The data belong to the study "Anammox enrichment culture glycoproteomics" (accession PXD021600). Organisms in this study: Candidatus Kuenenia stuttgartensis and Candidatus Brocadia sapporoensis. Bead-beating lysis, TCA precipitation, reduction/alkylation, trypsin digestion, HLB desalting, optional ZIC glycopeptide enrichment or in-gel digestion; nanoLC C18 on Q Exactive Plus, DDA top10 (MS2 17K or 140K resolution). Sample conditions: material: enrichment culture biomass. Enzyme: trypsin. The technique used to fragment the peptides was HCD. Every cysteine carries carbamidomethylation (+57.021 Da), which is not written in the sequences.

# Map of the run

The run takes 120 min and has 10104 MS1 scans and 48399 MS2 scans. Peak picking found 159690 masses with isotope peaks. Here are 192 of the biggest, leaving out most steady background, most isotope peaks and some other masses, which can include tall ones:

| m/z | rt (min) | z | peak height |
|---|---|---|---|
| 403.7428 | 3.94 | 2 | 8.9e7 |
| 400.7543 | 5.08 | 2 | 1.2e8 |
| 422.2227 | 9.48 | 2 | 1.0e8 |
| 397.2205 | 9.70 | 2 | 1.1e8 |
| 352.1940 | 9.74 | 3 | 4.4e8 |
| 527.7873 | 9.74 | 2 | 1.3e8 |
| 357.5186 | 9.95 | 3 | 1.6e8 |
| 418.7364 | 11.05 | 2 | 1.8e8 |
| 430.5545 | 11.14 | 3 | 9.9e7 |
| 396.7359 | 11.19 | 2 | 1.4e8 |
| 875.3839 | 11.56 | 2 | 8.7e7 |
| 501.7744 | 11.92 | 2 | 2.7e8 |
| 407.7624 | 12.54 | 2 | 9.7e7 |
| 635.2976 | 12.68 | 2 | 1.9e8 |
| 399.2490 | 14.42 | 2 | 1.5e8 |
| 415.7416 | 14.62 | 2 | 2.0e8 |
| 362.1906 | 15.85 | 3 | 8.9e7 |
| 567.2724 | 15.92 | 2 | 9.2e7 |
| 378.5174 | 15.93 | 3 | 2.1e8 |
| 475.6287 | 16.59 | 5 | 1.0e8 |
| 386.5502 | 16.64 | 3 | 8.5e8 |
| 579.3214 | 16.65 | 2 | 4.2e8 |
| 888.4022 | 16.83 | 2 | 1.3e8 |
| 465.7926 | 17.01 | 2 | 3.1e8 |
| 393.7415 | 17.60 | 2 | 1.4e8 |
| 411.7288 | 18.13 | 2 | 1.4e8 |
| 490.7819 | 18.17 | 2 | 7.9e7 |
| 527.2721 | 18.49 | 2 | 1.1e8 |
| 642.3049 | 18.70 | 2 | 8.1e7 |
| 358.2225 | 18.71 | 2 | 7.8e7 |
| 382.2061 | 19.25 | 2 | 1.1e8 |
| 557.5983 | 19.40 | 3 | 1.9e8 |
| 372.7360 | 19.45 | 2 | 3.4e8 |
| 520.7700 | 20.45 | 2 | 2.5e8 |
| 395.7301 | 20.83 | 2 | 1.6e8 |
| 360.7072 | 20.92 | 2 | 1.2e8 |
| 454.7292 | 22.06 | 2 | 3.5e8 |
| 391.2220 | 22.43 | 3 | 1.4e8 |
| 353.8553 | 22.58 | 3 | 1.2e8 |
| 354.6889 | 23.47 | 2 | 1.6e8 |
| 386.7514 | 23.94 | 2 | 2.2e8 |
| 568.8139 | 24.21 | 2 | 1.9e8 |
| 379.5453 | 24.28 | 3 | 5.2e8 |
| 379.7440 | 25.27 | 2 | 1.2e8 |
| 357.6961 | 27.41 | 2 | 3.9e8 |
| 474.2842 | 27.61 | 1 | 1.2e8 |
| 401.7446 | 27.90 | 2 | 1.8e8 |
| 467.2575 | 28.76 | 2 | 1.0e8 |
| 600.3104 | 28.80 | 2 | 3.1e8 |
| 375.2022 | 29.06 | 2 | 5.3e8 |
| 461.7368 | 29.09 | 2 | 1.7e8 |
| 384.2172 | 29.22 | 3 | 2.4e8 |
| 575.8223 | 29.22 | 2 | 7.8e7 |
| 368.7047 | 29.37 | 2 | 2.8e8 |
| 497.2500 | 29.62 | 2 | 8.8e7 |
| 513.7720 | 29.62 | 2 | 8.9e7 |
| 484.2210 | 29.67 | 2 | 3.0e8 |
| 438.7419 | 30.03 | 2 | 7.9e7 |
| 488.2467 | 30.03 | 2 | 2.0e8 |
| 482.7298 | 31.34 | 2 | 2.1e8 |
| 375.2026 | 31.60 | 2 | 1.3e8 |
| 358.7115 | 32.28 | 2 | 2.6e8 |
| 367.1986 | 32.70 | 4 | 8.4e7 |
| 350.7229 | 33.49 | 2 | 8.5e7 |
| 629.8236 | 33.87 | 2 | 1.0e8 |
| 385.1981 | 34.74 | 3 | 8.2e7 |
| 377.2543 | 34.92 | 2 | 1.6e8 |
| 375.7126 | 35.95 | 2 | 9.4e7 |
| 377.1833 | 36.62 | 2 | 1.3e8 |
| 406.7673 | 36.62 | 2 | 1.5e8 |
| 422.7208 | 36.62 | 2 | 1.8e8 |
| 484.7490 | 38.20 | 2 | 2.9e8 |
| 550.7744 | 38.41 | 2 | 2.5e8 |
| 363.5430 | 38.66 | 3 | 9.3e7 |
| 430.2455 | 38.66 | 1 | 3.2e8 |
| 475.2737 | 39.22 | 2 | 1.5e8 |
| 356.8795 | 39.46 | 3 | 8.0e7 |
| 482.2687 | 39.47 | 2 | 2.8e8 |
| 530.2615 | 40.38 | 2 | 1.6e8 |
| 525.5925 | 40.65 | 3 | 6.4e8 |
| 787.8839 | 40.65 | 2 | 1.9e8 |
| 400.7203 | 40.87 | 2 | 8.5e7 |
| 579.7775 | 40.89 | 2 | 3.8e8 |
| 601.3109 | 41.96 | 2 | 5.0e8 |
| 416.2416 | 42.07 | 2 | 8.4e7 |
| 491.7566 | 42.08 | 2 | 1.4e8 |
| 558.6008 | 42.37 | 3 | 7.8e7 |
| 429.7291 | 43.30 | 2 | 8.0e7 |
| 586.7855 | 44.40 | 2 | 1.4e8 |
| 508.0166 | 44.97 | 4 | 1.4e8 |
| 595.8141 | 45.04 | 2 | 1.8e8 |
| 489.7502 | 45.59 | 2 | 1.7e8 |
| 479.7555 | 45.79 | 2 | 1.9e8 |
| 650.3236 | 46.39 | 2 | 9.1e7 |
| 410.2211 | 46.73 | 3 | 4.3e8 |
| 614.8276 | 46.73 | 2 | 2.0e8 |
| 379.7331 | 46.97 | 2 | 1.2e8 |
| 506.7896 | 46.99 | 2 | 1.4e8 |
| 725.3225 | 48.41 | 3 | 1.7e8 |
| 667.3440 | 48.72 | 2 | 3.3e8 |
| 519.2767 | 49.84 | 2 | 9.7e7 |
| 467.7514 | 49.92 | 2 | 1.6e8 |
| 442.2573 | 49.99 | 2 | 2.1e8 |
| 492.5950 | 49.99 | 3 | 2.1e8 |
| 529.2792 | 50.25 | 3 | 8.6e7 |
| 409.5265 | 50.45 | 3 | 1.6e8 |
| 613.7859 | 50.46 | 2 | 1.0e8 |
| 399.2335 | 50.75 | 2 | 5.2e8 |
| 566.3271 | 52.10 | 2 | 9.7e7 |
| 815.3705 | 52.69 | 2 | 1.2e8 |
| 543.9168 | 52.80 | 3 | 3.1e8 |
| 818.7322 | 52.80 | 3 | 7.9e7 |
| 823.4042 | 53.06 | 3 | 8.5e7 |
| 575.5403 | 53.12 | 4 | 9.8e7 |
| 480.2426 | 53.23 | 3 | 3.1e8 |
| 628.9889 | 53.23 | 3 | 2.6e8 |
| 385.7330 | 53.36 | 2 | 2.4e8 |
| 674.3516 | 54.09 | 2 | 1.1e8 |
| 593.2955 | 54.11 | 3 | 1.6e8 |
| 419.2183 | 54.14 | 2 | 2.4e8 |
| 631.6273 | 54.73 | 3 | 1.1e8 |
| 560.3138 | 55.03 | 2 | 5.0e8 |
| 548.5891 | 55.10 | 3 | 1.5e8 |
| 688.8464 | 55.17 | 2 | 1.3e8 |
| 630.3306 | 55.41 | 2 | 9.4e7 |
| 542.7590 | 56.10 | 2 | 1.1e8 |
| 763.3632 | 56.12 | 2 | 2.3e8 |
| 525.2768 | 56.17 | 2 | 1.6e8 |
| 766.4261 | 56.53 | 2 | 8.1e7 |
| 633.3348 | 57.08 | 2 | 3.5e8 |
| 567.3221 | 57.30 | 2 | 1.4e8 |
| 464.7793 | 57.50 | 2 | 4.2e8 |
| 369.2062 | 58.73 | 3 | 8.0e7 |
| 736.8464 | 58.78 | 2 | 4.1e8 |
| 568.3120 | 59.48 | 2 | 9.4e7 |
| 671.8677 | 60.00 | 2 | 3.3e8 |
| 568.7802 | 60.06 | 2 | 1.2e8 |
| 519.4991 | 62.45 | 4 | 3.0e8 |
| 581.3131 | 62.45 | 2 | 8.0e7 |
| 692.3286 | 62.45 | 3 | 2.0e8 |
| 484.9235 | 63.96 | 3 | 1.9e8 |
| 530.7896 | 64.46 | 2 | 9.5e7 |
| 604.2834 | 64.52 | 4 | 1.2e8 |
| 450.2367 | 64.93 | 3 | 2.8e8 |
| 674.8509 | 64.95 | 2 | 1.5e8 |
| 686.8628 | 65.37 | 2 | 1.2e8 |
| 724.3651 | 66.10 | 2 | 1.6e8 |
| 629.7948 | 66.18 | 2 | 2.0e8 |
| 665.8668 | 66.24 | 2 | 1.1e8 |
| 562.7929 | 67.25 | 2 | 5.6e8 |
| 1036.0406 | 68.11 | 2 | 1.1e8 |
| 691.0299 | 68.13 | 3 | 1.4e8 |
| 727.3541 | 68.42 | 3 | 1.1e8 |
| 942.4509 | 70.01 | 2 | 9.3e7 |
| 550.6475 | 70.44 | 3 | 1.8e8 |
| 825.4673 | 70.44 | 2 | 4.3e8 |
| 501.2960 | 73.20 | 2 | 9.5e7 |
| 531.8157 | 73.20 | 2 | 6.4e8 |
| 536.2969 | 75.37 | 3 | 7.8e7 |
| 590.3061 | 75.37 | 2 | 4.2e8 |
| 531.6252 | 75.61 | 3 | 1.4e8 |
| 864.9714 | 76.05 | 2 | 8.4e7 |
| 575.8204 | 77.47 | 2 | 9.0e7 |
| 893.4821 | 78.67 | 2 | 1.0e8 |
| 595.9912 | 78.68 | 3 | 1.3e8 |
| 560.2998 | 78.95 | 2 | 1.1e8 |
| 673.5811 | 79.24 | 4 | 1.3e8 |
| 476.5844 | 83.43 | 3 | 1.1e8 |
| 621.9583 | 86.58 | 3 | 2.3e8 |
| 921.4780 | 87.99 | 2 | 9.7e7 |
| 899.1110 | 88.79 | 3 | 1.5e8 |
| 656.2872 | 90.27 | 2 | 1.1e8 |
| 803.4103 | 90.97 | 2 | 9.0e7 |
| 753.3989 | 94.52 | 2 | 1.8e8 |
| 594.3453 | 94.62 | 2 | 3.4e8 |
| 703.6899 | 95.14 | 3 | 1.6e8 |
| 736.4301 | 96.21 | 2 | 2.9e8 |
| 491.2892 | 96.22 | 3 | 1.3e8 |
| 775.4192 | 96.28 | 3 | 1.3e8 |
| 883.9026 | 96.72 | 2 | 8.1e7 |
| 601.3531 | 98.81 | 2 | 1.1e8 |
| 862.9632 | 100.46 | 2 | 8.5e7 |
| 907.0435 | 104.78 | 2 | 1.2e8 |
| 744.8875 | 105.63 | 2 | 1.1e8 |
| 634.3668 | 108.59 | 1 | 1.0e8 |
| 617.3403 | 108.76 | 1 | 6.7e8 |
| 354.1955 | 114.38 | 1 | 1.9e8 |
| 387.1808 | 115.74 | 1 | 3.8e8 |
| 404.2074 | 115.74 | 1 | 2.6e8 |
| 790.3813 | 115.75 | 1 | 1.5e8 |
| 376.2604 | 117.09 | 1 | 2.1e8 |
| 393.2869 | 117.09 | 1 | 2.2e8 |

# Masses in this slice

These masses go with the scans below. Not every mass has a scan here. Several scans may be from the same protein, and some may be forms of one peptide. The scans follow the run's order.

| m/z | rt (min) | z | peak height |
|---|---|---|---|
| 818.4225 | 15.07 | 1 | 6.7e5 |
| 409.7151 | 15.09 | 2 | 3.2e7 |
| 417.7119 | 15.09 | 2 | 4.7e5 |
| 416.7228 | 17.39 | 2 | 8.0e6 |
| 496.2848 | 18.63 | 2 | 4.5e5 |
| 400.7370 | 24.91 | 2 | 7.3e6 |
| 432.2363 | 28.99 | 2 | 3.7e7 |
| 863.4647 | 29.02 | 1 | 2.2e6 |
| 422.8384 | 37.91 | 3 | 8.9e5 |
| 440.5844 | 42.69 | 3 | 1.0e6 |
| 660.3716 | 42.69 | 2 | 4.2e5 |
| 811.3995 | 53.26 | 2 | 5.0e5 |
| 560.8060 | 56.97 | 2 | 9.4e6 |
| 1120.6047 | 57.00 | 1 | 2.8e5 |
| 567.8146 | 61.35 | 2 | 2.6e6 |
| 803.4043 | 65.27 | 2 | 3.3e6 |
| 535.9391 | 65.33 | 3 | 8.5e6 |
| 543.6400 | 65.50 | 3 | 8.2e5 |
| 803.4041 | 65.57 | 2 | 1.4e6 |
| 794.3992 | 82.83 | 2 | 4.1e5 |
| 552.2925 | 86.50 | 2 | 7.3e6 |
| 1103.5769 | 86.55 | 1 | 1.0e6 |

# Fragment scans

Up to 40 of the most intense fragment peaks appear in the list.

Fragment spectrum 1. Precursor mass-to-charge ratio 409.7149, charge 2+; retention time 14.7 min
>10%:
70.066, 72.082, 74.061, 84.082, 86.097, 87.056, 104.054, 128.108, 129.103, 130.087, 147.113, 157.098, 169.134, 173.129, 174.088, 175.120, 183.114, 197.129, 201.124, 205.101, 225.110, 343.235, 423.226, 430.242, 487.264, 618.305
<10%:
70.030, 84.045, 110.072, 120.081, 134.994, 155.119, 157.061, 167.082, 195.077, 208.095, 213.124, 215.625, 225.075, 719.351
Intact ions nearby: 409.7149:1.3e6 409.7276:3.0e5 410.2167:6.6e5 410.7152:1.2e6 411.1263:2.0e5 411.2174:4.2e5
Candidate: VTMGPTGR, almost certain
Peak assignments:
70.07  imm(P)
72.08  imm(V)
74.06  imm(T)
104.05  imm(M)
173.13  a2
175.12  y1
183.11  b2-18
201.12  b2
215.63  y4^2
430.24  y4
487.26  y5
618.31  y6
719.35  y7

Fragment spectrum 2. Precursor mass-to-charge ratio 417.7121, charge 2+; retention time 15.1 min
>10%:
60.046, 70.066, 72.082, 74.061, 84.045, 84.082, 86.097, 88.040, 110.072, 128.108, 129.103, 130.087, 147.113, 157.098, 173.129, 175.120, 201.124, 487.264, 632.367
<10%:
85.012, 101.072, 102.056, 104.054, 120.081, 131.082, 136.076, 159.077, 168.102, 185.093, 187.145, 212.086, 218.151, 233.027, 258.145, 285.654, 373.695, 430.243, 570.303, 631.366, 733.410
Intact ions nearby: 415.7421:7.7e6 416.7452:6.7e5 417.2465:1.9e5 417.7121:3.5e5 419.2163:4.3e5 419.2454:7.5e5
Compared with scan 1, this peptide measures about 15.99 Da heavier. Recurring here: scan 1's b2, y1, y4 and y5.
Candidate: VTM(ox)GPTGR, almost certain
Peak assignments:
70.07  imm(P)
72.08  imm(V)
74.06  imm(T)
104.05  imm(M)
173.13  a2
175.12  y1
201.12  b2
430.24  y4
487.26  y5
570.30  y6-64

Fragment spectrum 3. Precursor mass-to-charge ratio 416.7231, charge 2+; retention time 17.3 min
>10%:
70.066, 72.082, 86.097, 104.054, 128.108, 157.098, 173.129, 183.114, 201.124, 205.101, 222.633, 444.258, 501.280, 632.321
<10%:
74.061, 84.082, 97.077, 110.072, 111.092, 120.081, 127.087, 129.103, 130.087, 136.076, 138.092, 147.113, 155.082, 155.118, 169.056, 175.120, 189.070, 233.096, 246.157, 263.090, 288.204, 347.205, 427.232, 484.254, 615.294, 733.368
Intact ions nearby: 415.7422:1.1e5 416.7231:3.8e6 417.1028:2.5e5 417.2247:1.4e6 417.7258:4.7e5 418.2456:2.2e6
Relative to scan 1, this peptide measures about 14.02 Da heavier. The peaks in common include scan 1's b2. Shifted by that mass, divided by the ion's charge: scan 1's y4 to 444.26, y4^2 to 222.63, y5 to 501.28, y6 to 632.32, y7 to 733.37.
Candidate: VTMGPTGR(me), about even
Peak assignments:
70.07  imm(P)
72.08  imm(V)
74.06  imm(T)
104.05  imm(M)
127.09  internal-GP-28
155.08  internal-GP
173.13  a2
183.11  b2-18
189.07  internal-MG
201.12  b2
205.10  internal-TM-28
222.63  y4^2
233.10  internal-TM
246.16  y2
347.21  y3
427.23  y4-17
444.26  y4
484.25  y5-17
501.28  y5
615.29  y6-17
632.32  y6
733.37  y7

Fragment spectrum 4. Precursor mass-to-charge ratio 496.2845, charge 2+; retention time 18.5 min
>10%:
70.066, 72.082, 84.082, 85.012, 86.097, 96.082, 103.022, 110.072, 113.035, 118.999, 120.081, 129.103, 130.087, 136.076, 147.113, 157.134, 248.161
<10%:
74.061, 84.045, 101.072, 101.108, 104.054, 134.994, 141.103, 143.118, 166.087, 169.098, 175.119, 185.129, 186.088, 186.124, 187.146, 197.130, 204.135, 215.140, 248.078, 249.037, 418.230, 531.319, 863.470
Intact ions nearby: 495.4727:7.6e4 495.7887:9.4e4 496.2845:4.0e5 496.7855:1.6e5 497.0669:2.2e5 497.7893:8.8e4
Candidate: KGFGAPSVTK, highly likely
Peak assignments:
70.07  imm(P)
72.08  imm(V)
74.06  imm(T)
84.08  imm(K-17)
101.11  a1
120.08  imm(F)
129.10  y1-18
130.09  y1-17
147.11  y1
169.10  b2-17
186.12  b2
248.16  y2
531.32  y5
863.47  y9

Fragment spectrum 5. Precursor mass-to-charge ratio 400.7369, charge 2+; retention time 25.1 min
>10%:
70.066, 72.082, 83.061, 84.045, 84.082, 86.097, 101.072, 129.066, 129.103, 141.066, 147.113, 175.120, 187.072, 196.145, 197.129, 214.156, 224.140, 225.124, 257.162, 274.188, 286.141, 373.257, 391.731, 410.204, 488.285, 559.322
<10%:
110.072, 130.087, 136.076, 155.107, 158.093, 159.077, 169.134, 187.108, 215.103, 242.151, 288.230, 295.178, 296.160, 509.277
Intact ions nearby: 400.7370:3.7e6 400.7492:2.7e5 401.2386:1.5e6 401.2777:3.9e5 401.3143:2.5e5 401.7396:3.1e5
Candidate: QLADVVR, almost certain
Peak assignments:
72.08  imm(V)
84.05  imm(Q-17)
86.10  imm(L/I)
101.07  a1
158.09  y1-17
159.08  internal-AD-28
175.12  y1
187.07  internal-AD
187.11  internal-DV-28
214.16  a2
215.10  internal-DV
224.14  b2-18
225.12  b2-17
242.15  b2
257.16  y2-17
274.19  y2
286.14  internal-ADV
295.18  b3-18
296.16  b3-17
373.26  y3
391.73  prec-18^2
410.20  b4-18
488.29  y4
509.28  b5-18
559.32  y5

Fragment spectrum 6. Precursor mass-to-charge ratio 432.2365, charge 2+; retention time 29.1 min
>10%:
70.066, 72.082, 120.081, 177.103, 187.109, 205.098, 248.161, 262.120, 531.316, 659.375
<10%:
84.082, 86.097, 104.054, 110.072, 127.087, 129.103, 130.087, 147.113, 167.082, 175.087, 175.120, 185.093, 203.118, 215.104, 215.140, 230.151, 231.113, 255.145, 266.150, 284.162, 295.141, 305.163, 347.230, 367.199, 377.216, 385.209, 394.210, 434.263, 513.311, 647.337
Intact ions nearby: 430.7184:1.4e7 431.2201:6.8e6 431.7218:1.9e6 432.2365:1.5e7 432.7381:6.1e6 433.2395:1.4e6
Relative to scan 4, the neutral mass is about 128.10 Da lighter. The peaks in common include that scan's y1, y2 and y5.
Candidate: GFGAPSVTK, almost certain
Peak assignments:
70.07  imm(P)
72.08  imm(V)
84.08  imm(K-17)
120.08  imm(F)
129.10  y1-18
130.09  y1-17
147.11  y1
167.08  internal-PS-18
177.10  a2
185.09  internal-PS
187.11  internal-SV
205.10  b2
230.15  y2-18
248.16  y2
262.12  b3
266.15  internal-PSV-18
284.16  internal-PSV
347.23  y3
385.21  internal-PSVT
434.26  y4
531.32  y5
659.38  y7

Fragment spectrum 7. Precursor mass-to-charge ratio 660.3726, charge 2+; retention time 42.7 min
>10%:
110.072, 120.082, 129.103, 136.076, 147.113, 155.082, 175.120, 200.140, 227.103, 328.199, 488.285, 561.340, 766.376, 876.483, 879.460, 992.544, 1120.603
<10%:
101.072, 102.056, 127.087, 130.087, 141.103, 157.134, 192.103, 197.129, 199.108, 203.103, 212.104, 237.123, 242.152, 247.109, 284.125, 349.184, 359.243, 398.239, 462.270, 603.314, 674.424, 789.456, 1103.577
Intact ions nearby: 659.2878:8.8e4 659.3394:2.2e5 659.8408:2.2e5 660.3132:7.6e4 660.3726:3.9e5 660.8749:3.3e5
Candidate: AKQLIYDEIAR, almost certain
Peak assignments:
101.07  imm(Q)
102.06  imm(E)
136.08  imm(Y)
175.12  y1
200.14  b2
242.15  internal-QL
328.20  b3
359.24  y3
488.29  y4
603.31  y5
766.38  y6
879.46  y7
992.54  y8
1103.58  y9-17
1120.60  y9

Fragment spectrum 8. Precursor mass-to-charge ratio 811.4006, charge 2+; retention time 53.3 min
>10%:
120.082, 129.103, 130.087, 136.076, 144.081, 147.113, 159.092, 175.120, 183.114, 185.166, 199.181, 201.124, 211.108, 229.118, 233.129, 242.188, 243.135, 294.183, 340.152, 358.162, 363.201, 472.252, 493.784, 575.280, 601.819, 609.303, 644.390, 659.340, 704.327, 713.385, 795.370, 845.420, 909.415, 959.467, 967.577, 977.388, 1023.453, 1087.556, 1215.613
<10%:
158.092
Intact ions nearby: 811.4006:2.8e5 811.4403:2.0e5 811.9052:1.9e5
Candidate: EVELKNPFENM(ox)GAK, highly likely
Peak assignments:
120.08  imm(F)
129.10  y1-18
130.09  y1-17
147.11  y1
201.12  a2
211.11  b2-18
229.12  b2
340.15  b3-18
358.16  b3
472.25  y5-64
713.39  b6
845.42  y8-64
909.42  y8
1023.45  y9
1087.56  y10-64

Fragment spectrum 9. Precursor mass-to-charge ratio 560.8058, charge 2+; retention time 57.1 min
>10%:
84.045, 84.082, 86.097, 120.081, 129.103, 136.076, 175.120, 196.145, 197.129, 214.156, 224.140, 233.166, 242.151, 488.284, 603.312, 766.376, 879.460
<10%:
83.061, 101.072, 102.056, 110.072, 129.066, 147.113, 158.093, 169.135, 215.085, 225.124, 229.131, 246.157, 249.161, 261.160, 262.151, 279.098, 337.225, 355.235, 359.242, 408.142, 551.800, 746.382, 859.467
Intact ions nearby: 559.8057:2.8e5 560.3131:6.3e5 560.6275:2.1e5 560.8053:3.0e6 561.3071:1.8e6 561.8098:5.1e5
Relative to scan 7, this peptide measures about 199.13 Da lighter. The peaks in common include that scan's y1, y3, y4, y5, y6 and y7.
Candidate: QLIYDEIAR, almost certain
Peak assignments:
84.05  imm(E-18)
86.10  imm(L/I)
101.07  a1
102.06  imm(E)
136.08  imm(Y)
158.09  y1-17
175.12  y1
214.16  a2
224.14  b2-18
225.12  b2-17
229.13  y2-17
242.15  b2
246.16  y2
279.10  internal-YD
337.23  b3-18
355.24  b3
359.24  y3
408.14  internal-YDE
488.28  y4
551.80  prec-18^2
603.31  y5
766.38  y6
879.46  y7

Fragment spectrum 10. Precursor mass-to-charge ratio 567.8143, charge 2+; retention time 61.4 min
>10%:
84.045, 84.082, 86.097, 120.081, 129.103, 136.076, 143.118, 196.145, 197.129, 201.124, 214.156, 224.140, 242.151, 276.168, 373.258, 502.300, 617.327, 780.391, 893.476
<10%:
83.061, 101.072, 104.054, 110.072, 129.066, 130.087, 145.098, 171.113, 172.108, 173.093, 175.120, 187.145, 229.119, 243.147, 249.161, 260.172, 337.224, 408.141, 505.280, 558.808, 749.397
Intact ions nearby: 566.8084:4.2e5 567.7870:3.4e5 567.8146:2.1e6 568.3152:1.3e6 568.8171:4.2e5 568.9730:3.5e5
Compared with scan 9, this peptide measures about 14.02 Da heavier. The peaks in common include scan 9's b2. Moved by the same mass: that scan's y2 to 260.17, y3 to 373.26, y4 to 502.30, y5 to 617.33, y6 to 780.39.
Candidate: QLIYDEIAR(me), more likely than not
Peak assignments:
84.05  imm(E-18)
86.10  imm(L/I)
101.07  a1
136.08  imm(Y)
172.11  y1-17
214.16  a2
224.14  b2-18
242.15  b2
243.15  y2-17
260.17  y2
337.22  b3-18
373.26  y3
408.14  internal-YDE
502.30  y4
558.81  prec-18^2
617.33  y5
780.39  y6
893.48  y7

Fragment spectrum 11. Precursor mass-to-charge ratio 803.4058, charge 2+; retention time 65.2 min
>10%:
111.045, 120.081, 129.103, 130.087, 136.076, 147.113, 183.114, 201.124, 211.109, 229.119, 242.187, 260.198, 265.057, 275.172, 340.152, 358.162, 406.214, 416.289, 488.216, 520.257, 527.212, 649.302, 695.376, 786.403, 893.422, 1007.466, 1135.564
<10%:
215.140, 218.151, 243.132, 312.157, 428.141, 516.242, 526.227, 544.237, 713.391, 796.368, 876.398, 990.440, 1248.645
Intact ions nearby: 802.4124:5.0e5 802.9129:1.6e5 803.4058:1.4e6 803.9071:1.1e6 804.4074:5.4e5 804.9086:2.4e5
Against scan 8, this peptide measures about 15.99 Da lighter. Shared peaks include that scan's b2, b3, b6 and y1. Shifted by that mass: scan 8's y8 to 893.42, y9 to 1007.47.
Candidate: EVELKNPFENMGAK, almost certain
Peak assignments:
120.08  imm(F)
129.10  y1-18
130.09  y1-17
147.11  y1
201.12  a2
211.11  b2-18
218.15  y2
229.12  b2
242.19  internal-LK
275.17  y3
340.15  b3-18
358.16  b3
406.21  y4
488.22  internal-NPFE
520.26  y5
649.30  y6
695.38  b6-18
713.39  b6
796.37  y7
876.40  y8-17
893.42  y8
990.44  y9-17
1007.47  y9
1135.56  y10
1248.65  y11

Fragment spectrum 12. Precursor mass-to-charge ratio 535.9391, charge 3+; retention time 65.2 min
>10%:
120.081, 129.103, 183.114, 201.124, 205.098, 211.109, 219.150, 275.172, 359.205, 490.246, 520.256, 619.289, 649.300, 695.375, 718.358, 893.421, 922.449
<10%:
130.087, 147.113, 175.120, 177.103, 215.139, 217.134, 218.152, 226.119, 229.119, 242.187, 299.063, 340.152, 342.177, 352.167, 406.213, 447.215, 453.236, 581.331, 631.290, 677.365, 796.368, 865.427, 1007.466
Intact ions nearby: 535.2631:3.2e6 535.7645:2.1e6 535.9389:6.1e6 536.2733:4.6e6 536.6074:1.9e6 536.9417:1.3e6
Same neutral mass as scan 11, in a different charge state and at about the same time. The peaks in common include that scan's y2, y3, y4, y5, y6, y7, y8 and y9.
Candidate: EVELKNPFENMGAK, almost certain
Peak assignments:
120.08  imm(F)
129.10  y1-18
130.09  y1-17
147.11  y1
201.12  a2
211.11  b2-18
218.15  y2
229.12  b2
242.19  internal-LK
275.17  y3
340.15  b3-18
406.21  y4
447.22  y8^2
453.24  b4-18
520.26  y5
581.33  b5-18
631.29  y6-18
649.30  y6
695.38  b6-18
796.37  y7
893.42  y8
1007.47  y9

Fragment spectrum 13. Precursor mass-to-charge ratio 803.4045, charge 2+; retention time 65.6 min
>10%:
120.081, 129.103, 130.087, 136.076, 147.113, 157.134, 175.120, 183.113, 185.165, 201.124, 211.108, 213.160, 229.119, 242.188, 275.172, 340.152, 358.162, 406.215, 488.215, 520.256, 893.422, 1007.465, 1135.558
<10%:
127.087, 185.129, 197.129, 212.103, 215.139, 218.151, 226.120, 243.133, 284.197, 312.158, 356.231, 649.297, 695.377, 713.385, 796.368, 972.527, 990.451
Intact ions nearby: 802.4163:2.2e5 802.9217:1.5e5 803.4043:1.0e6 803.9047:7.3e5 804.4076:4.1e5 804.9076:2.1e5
The same neutral mass as scan 12, in a different charge state and at about the same time. Recurring here: scan 12's y2, y3, y4, y5, y6, y7, y8 and y9.
Candidate: EVELKNPFENMGAK, almost certain
Peak assignments:
120.08  imm(F)
129.10  y1-18
130.09  y1-17
147.11  y1
201.12  a2
211.11  b2-18
212.10  internal-NP
215.14  internal-EL-28
218.15  y2
229.12  b2
242.19  internal-LK
243.13  internal-EL
275.17  y3
340.15  b3-18
356.23  internal-LKN
358.16  b3
406.22  y4
488.22  internal-NPFE
520.26  y5
649.30  y6
695.38  b6-18
713.39  b6
796.37  y7
893.42  y8
1007.47  y9
1135.56  y10

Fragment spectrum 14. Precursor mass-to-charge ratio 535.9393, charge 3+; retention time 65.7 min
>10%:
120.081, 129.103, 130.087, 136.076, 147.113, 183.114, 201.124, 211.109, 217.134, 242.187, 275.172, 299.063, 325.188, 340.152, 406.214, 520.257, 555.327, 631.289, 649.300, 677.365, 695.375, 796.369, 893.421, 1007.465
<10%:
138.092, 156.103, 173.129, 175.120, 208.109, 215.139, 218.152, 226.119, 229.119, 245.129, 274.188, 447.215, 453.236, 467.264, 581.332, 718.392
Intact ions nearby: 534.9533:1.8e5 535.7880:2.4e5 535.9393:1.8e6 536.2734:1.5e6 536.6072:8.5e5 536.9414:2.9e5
Same precursor as scan 12 and at about the same time. Recurring here: that scan's y3, y4, y5, y6, y7, y8, y8^2 and y9.
Candidate: EVELKNPFENMGAK, almost certain
Peak assignments:
120.08  imm(F)
129.10  y1-18
130.09  y1-17
138.09  y3^2
147.11  y1
201.12  a2
211.11  b2-18
217.13  internal-PF-28
218.15  y2
229.12  b2
242.19  internal-LK
245.13  internal-PF
275.17  y3
340.15  b3-18
406.21  y4
447.22  y8^2
453.24  b4-18
520.26  y5
581.33  b5-18
631.29  y6-18
649.30  y6
695.38  b6-18
796.37  y7
893.42  y8
1007.47  y9

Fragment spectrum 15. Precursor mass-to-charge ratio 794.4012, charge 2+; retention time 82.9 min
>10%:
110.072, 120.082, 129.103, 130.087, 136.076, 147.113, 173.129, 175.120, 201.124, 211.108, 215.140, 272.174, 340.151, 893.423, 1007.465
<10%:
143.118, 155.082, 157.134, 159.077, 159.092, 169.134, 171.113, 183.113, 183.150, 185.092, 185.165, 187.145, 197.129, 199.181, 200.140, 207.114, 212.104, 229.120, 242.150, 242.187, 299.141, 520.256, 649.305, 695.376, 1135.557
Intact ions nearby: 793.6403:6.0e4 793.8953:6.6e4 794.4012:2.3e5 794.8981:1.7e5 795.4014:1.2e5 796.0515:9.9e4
Relative to scan 13, the neutral mass is about 18.01 Da lighter. Recurring here: that scan's b2, y1, y5, y6, y8, y9 and y10. Shifted by that mass: that scan's b3 to 340.15, b6 to 695.38.
Candidate: EVE(-h2o)LKNPFENMGAK, more likely than not; else E(-h2o)VELKNPFENMGAK, less likely
Peak assignments for the leading candidate:
120.08  imm(F)
129.10  y1-18
130.09  y1-17
147.11  y1
200.14  y2-18
201.12  a2
211.11  b2-18
229.12  b2
340.15  b3
520.26  y5
649.31  y6
695.38  b6
893.42  y8
1007.47  y9
1135.56  y10

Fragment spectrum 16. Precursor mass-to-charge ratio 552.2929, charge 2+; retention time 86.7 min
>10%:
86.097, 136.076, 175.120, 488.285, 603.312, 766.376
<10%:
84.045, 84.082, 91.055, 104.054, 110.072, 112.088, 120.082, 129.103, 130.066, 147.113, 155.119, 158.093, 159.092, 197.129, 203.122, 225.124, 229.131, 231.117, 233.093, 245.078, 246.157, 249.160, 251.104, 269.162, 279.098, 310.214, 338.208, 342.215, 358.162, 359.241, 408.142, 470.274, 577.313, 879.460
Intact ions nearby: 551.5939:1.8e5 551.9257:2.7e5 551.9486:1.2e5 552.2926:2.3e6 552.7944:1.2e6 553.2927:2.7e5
Against scan 9, the neutral mass is about 17.03 Da lighter. Recurring here: that scan's y1, y2, y3, y4, y5, y6 and y7. Shifted by that mass: that scan's b2 to 225.12, b3 to 338.21.
Candidate: (pyro)-QLIYDEIAR, almost certain
Peak assignments:
84.05  a1
86.10  imm(L/I)
112.09  imm(R-17)
136.08  imm(Y)
158.09  y1-17
175.12  y1
197.13  a2
225.12  b2
229.13  y2-17
245.08  internal-DE
246.16  y2
251.10  internal-YD-28
279.10  internal-YD
310.21  a3
338.21  b3
342.22  y3-17
358.16  internal-DEI
359.24  y3
408.14  internal-YDE
470.27  y4-18
488.29  y4
603.31  y5
766.38  y6
879.46  y7

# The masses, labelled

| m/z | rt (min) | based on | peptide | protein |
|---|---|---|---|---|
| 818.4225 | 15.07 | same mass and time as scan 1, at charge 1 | VTMGPTGR | groEL |
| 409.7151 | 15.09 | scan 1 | VTMGPTGR | groEL |
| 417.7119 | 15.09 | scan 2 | VTM(ox)GPTGR | groEL |
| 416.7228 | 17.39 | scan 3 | VTMGPTGR(me) (uncertain) | groEL, if the peptide is right |
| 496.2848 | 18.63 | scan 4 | KGFGAPSVTK | groEL |
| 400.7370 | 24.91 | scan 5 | QLADVVR | groEL |
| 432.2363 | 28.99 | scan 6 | GFGAPSVTK | groEL |
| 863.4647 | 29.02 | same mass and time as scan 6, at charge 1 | GFGAPSVTK | groEL |
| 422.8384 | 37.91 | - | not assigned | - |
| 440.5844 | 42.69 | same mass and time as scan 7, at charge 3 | AKQLIYDEIAR | groEL |
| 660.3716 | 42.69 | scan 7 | AKQLIYDEIAR | groEL |
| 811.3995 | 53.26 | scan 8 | EVELKNPFENM(ox)GAK | groEL |
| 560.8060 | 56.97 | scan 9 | QLIYDEIAR | groEL |
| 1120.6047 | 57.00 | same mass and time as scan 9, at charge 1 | QLIYDEIAR | groEL |
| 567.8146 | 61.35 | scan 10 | QLIYDEIAR(me) (uncertain) | groEL, if the peptide is right |
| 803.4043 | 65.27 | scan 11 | EVELKNPFENMGAK | groEL |
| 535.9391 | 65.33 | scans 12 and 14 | EVELKNPFENMGAK | groEL |
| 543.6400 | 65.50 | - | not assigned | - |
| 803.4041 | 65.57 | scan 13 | EVELKNPFENMGAK | groEL |
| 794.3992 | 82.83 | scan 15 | EVE(-h2o)LKNPFENMGAK (site uncertain) | groEL |
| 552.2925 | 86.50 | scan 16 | (pyro)-QLIYDEIAR | groEL |
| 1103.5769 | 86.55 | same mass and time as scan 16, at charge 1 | (pyro)-QLIYDEIAR | groEL |

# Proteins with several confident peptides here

- Scans 1, 2, 4, 5, 6, 7, 8, 9, 11, 12, 13, 14, 15 and 16: 7 peptides of Chaperonin GroEL (groEL, Q1PY41, Kuenenia stuttgartiensis). These scans cover residues 3-13, 22-36, 42-51 and 59-72 of its 539 residues. Scans 3 and 10 may belong here too.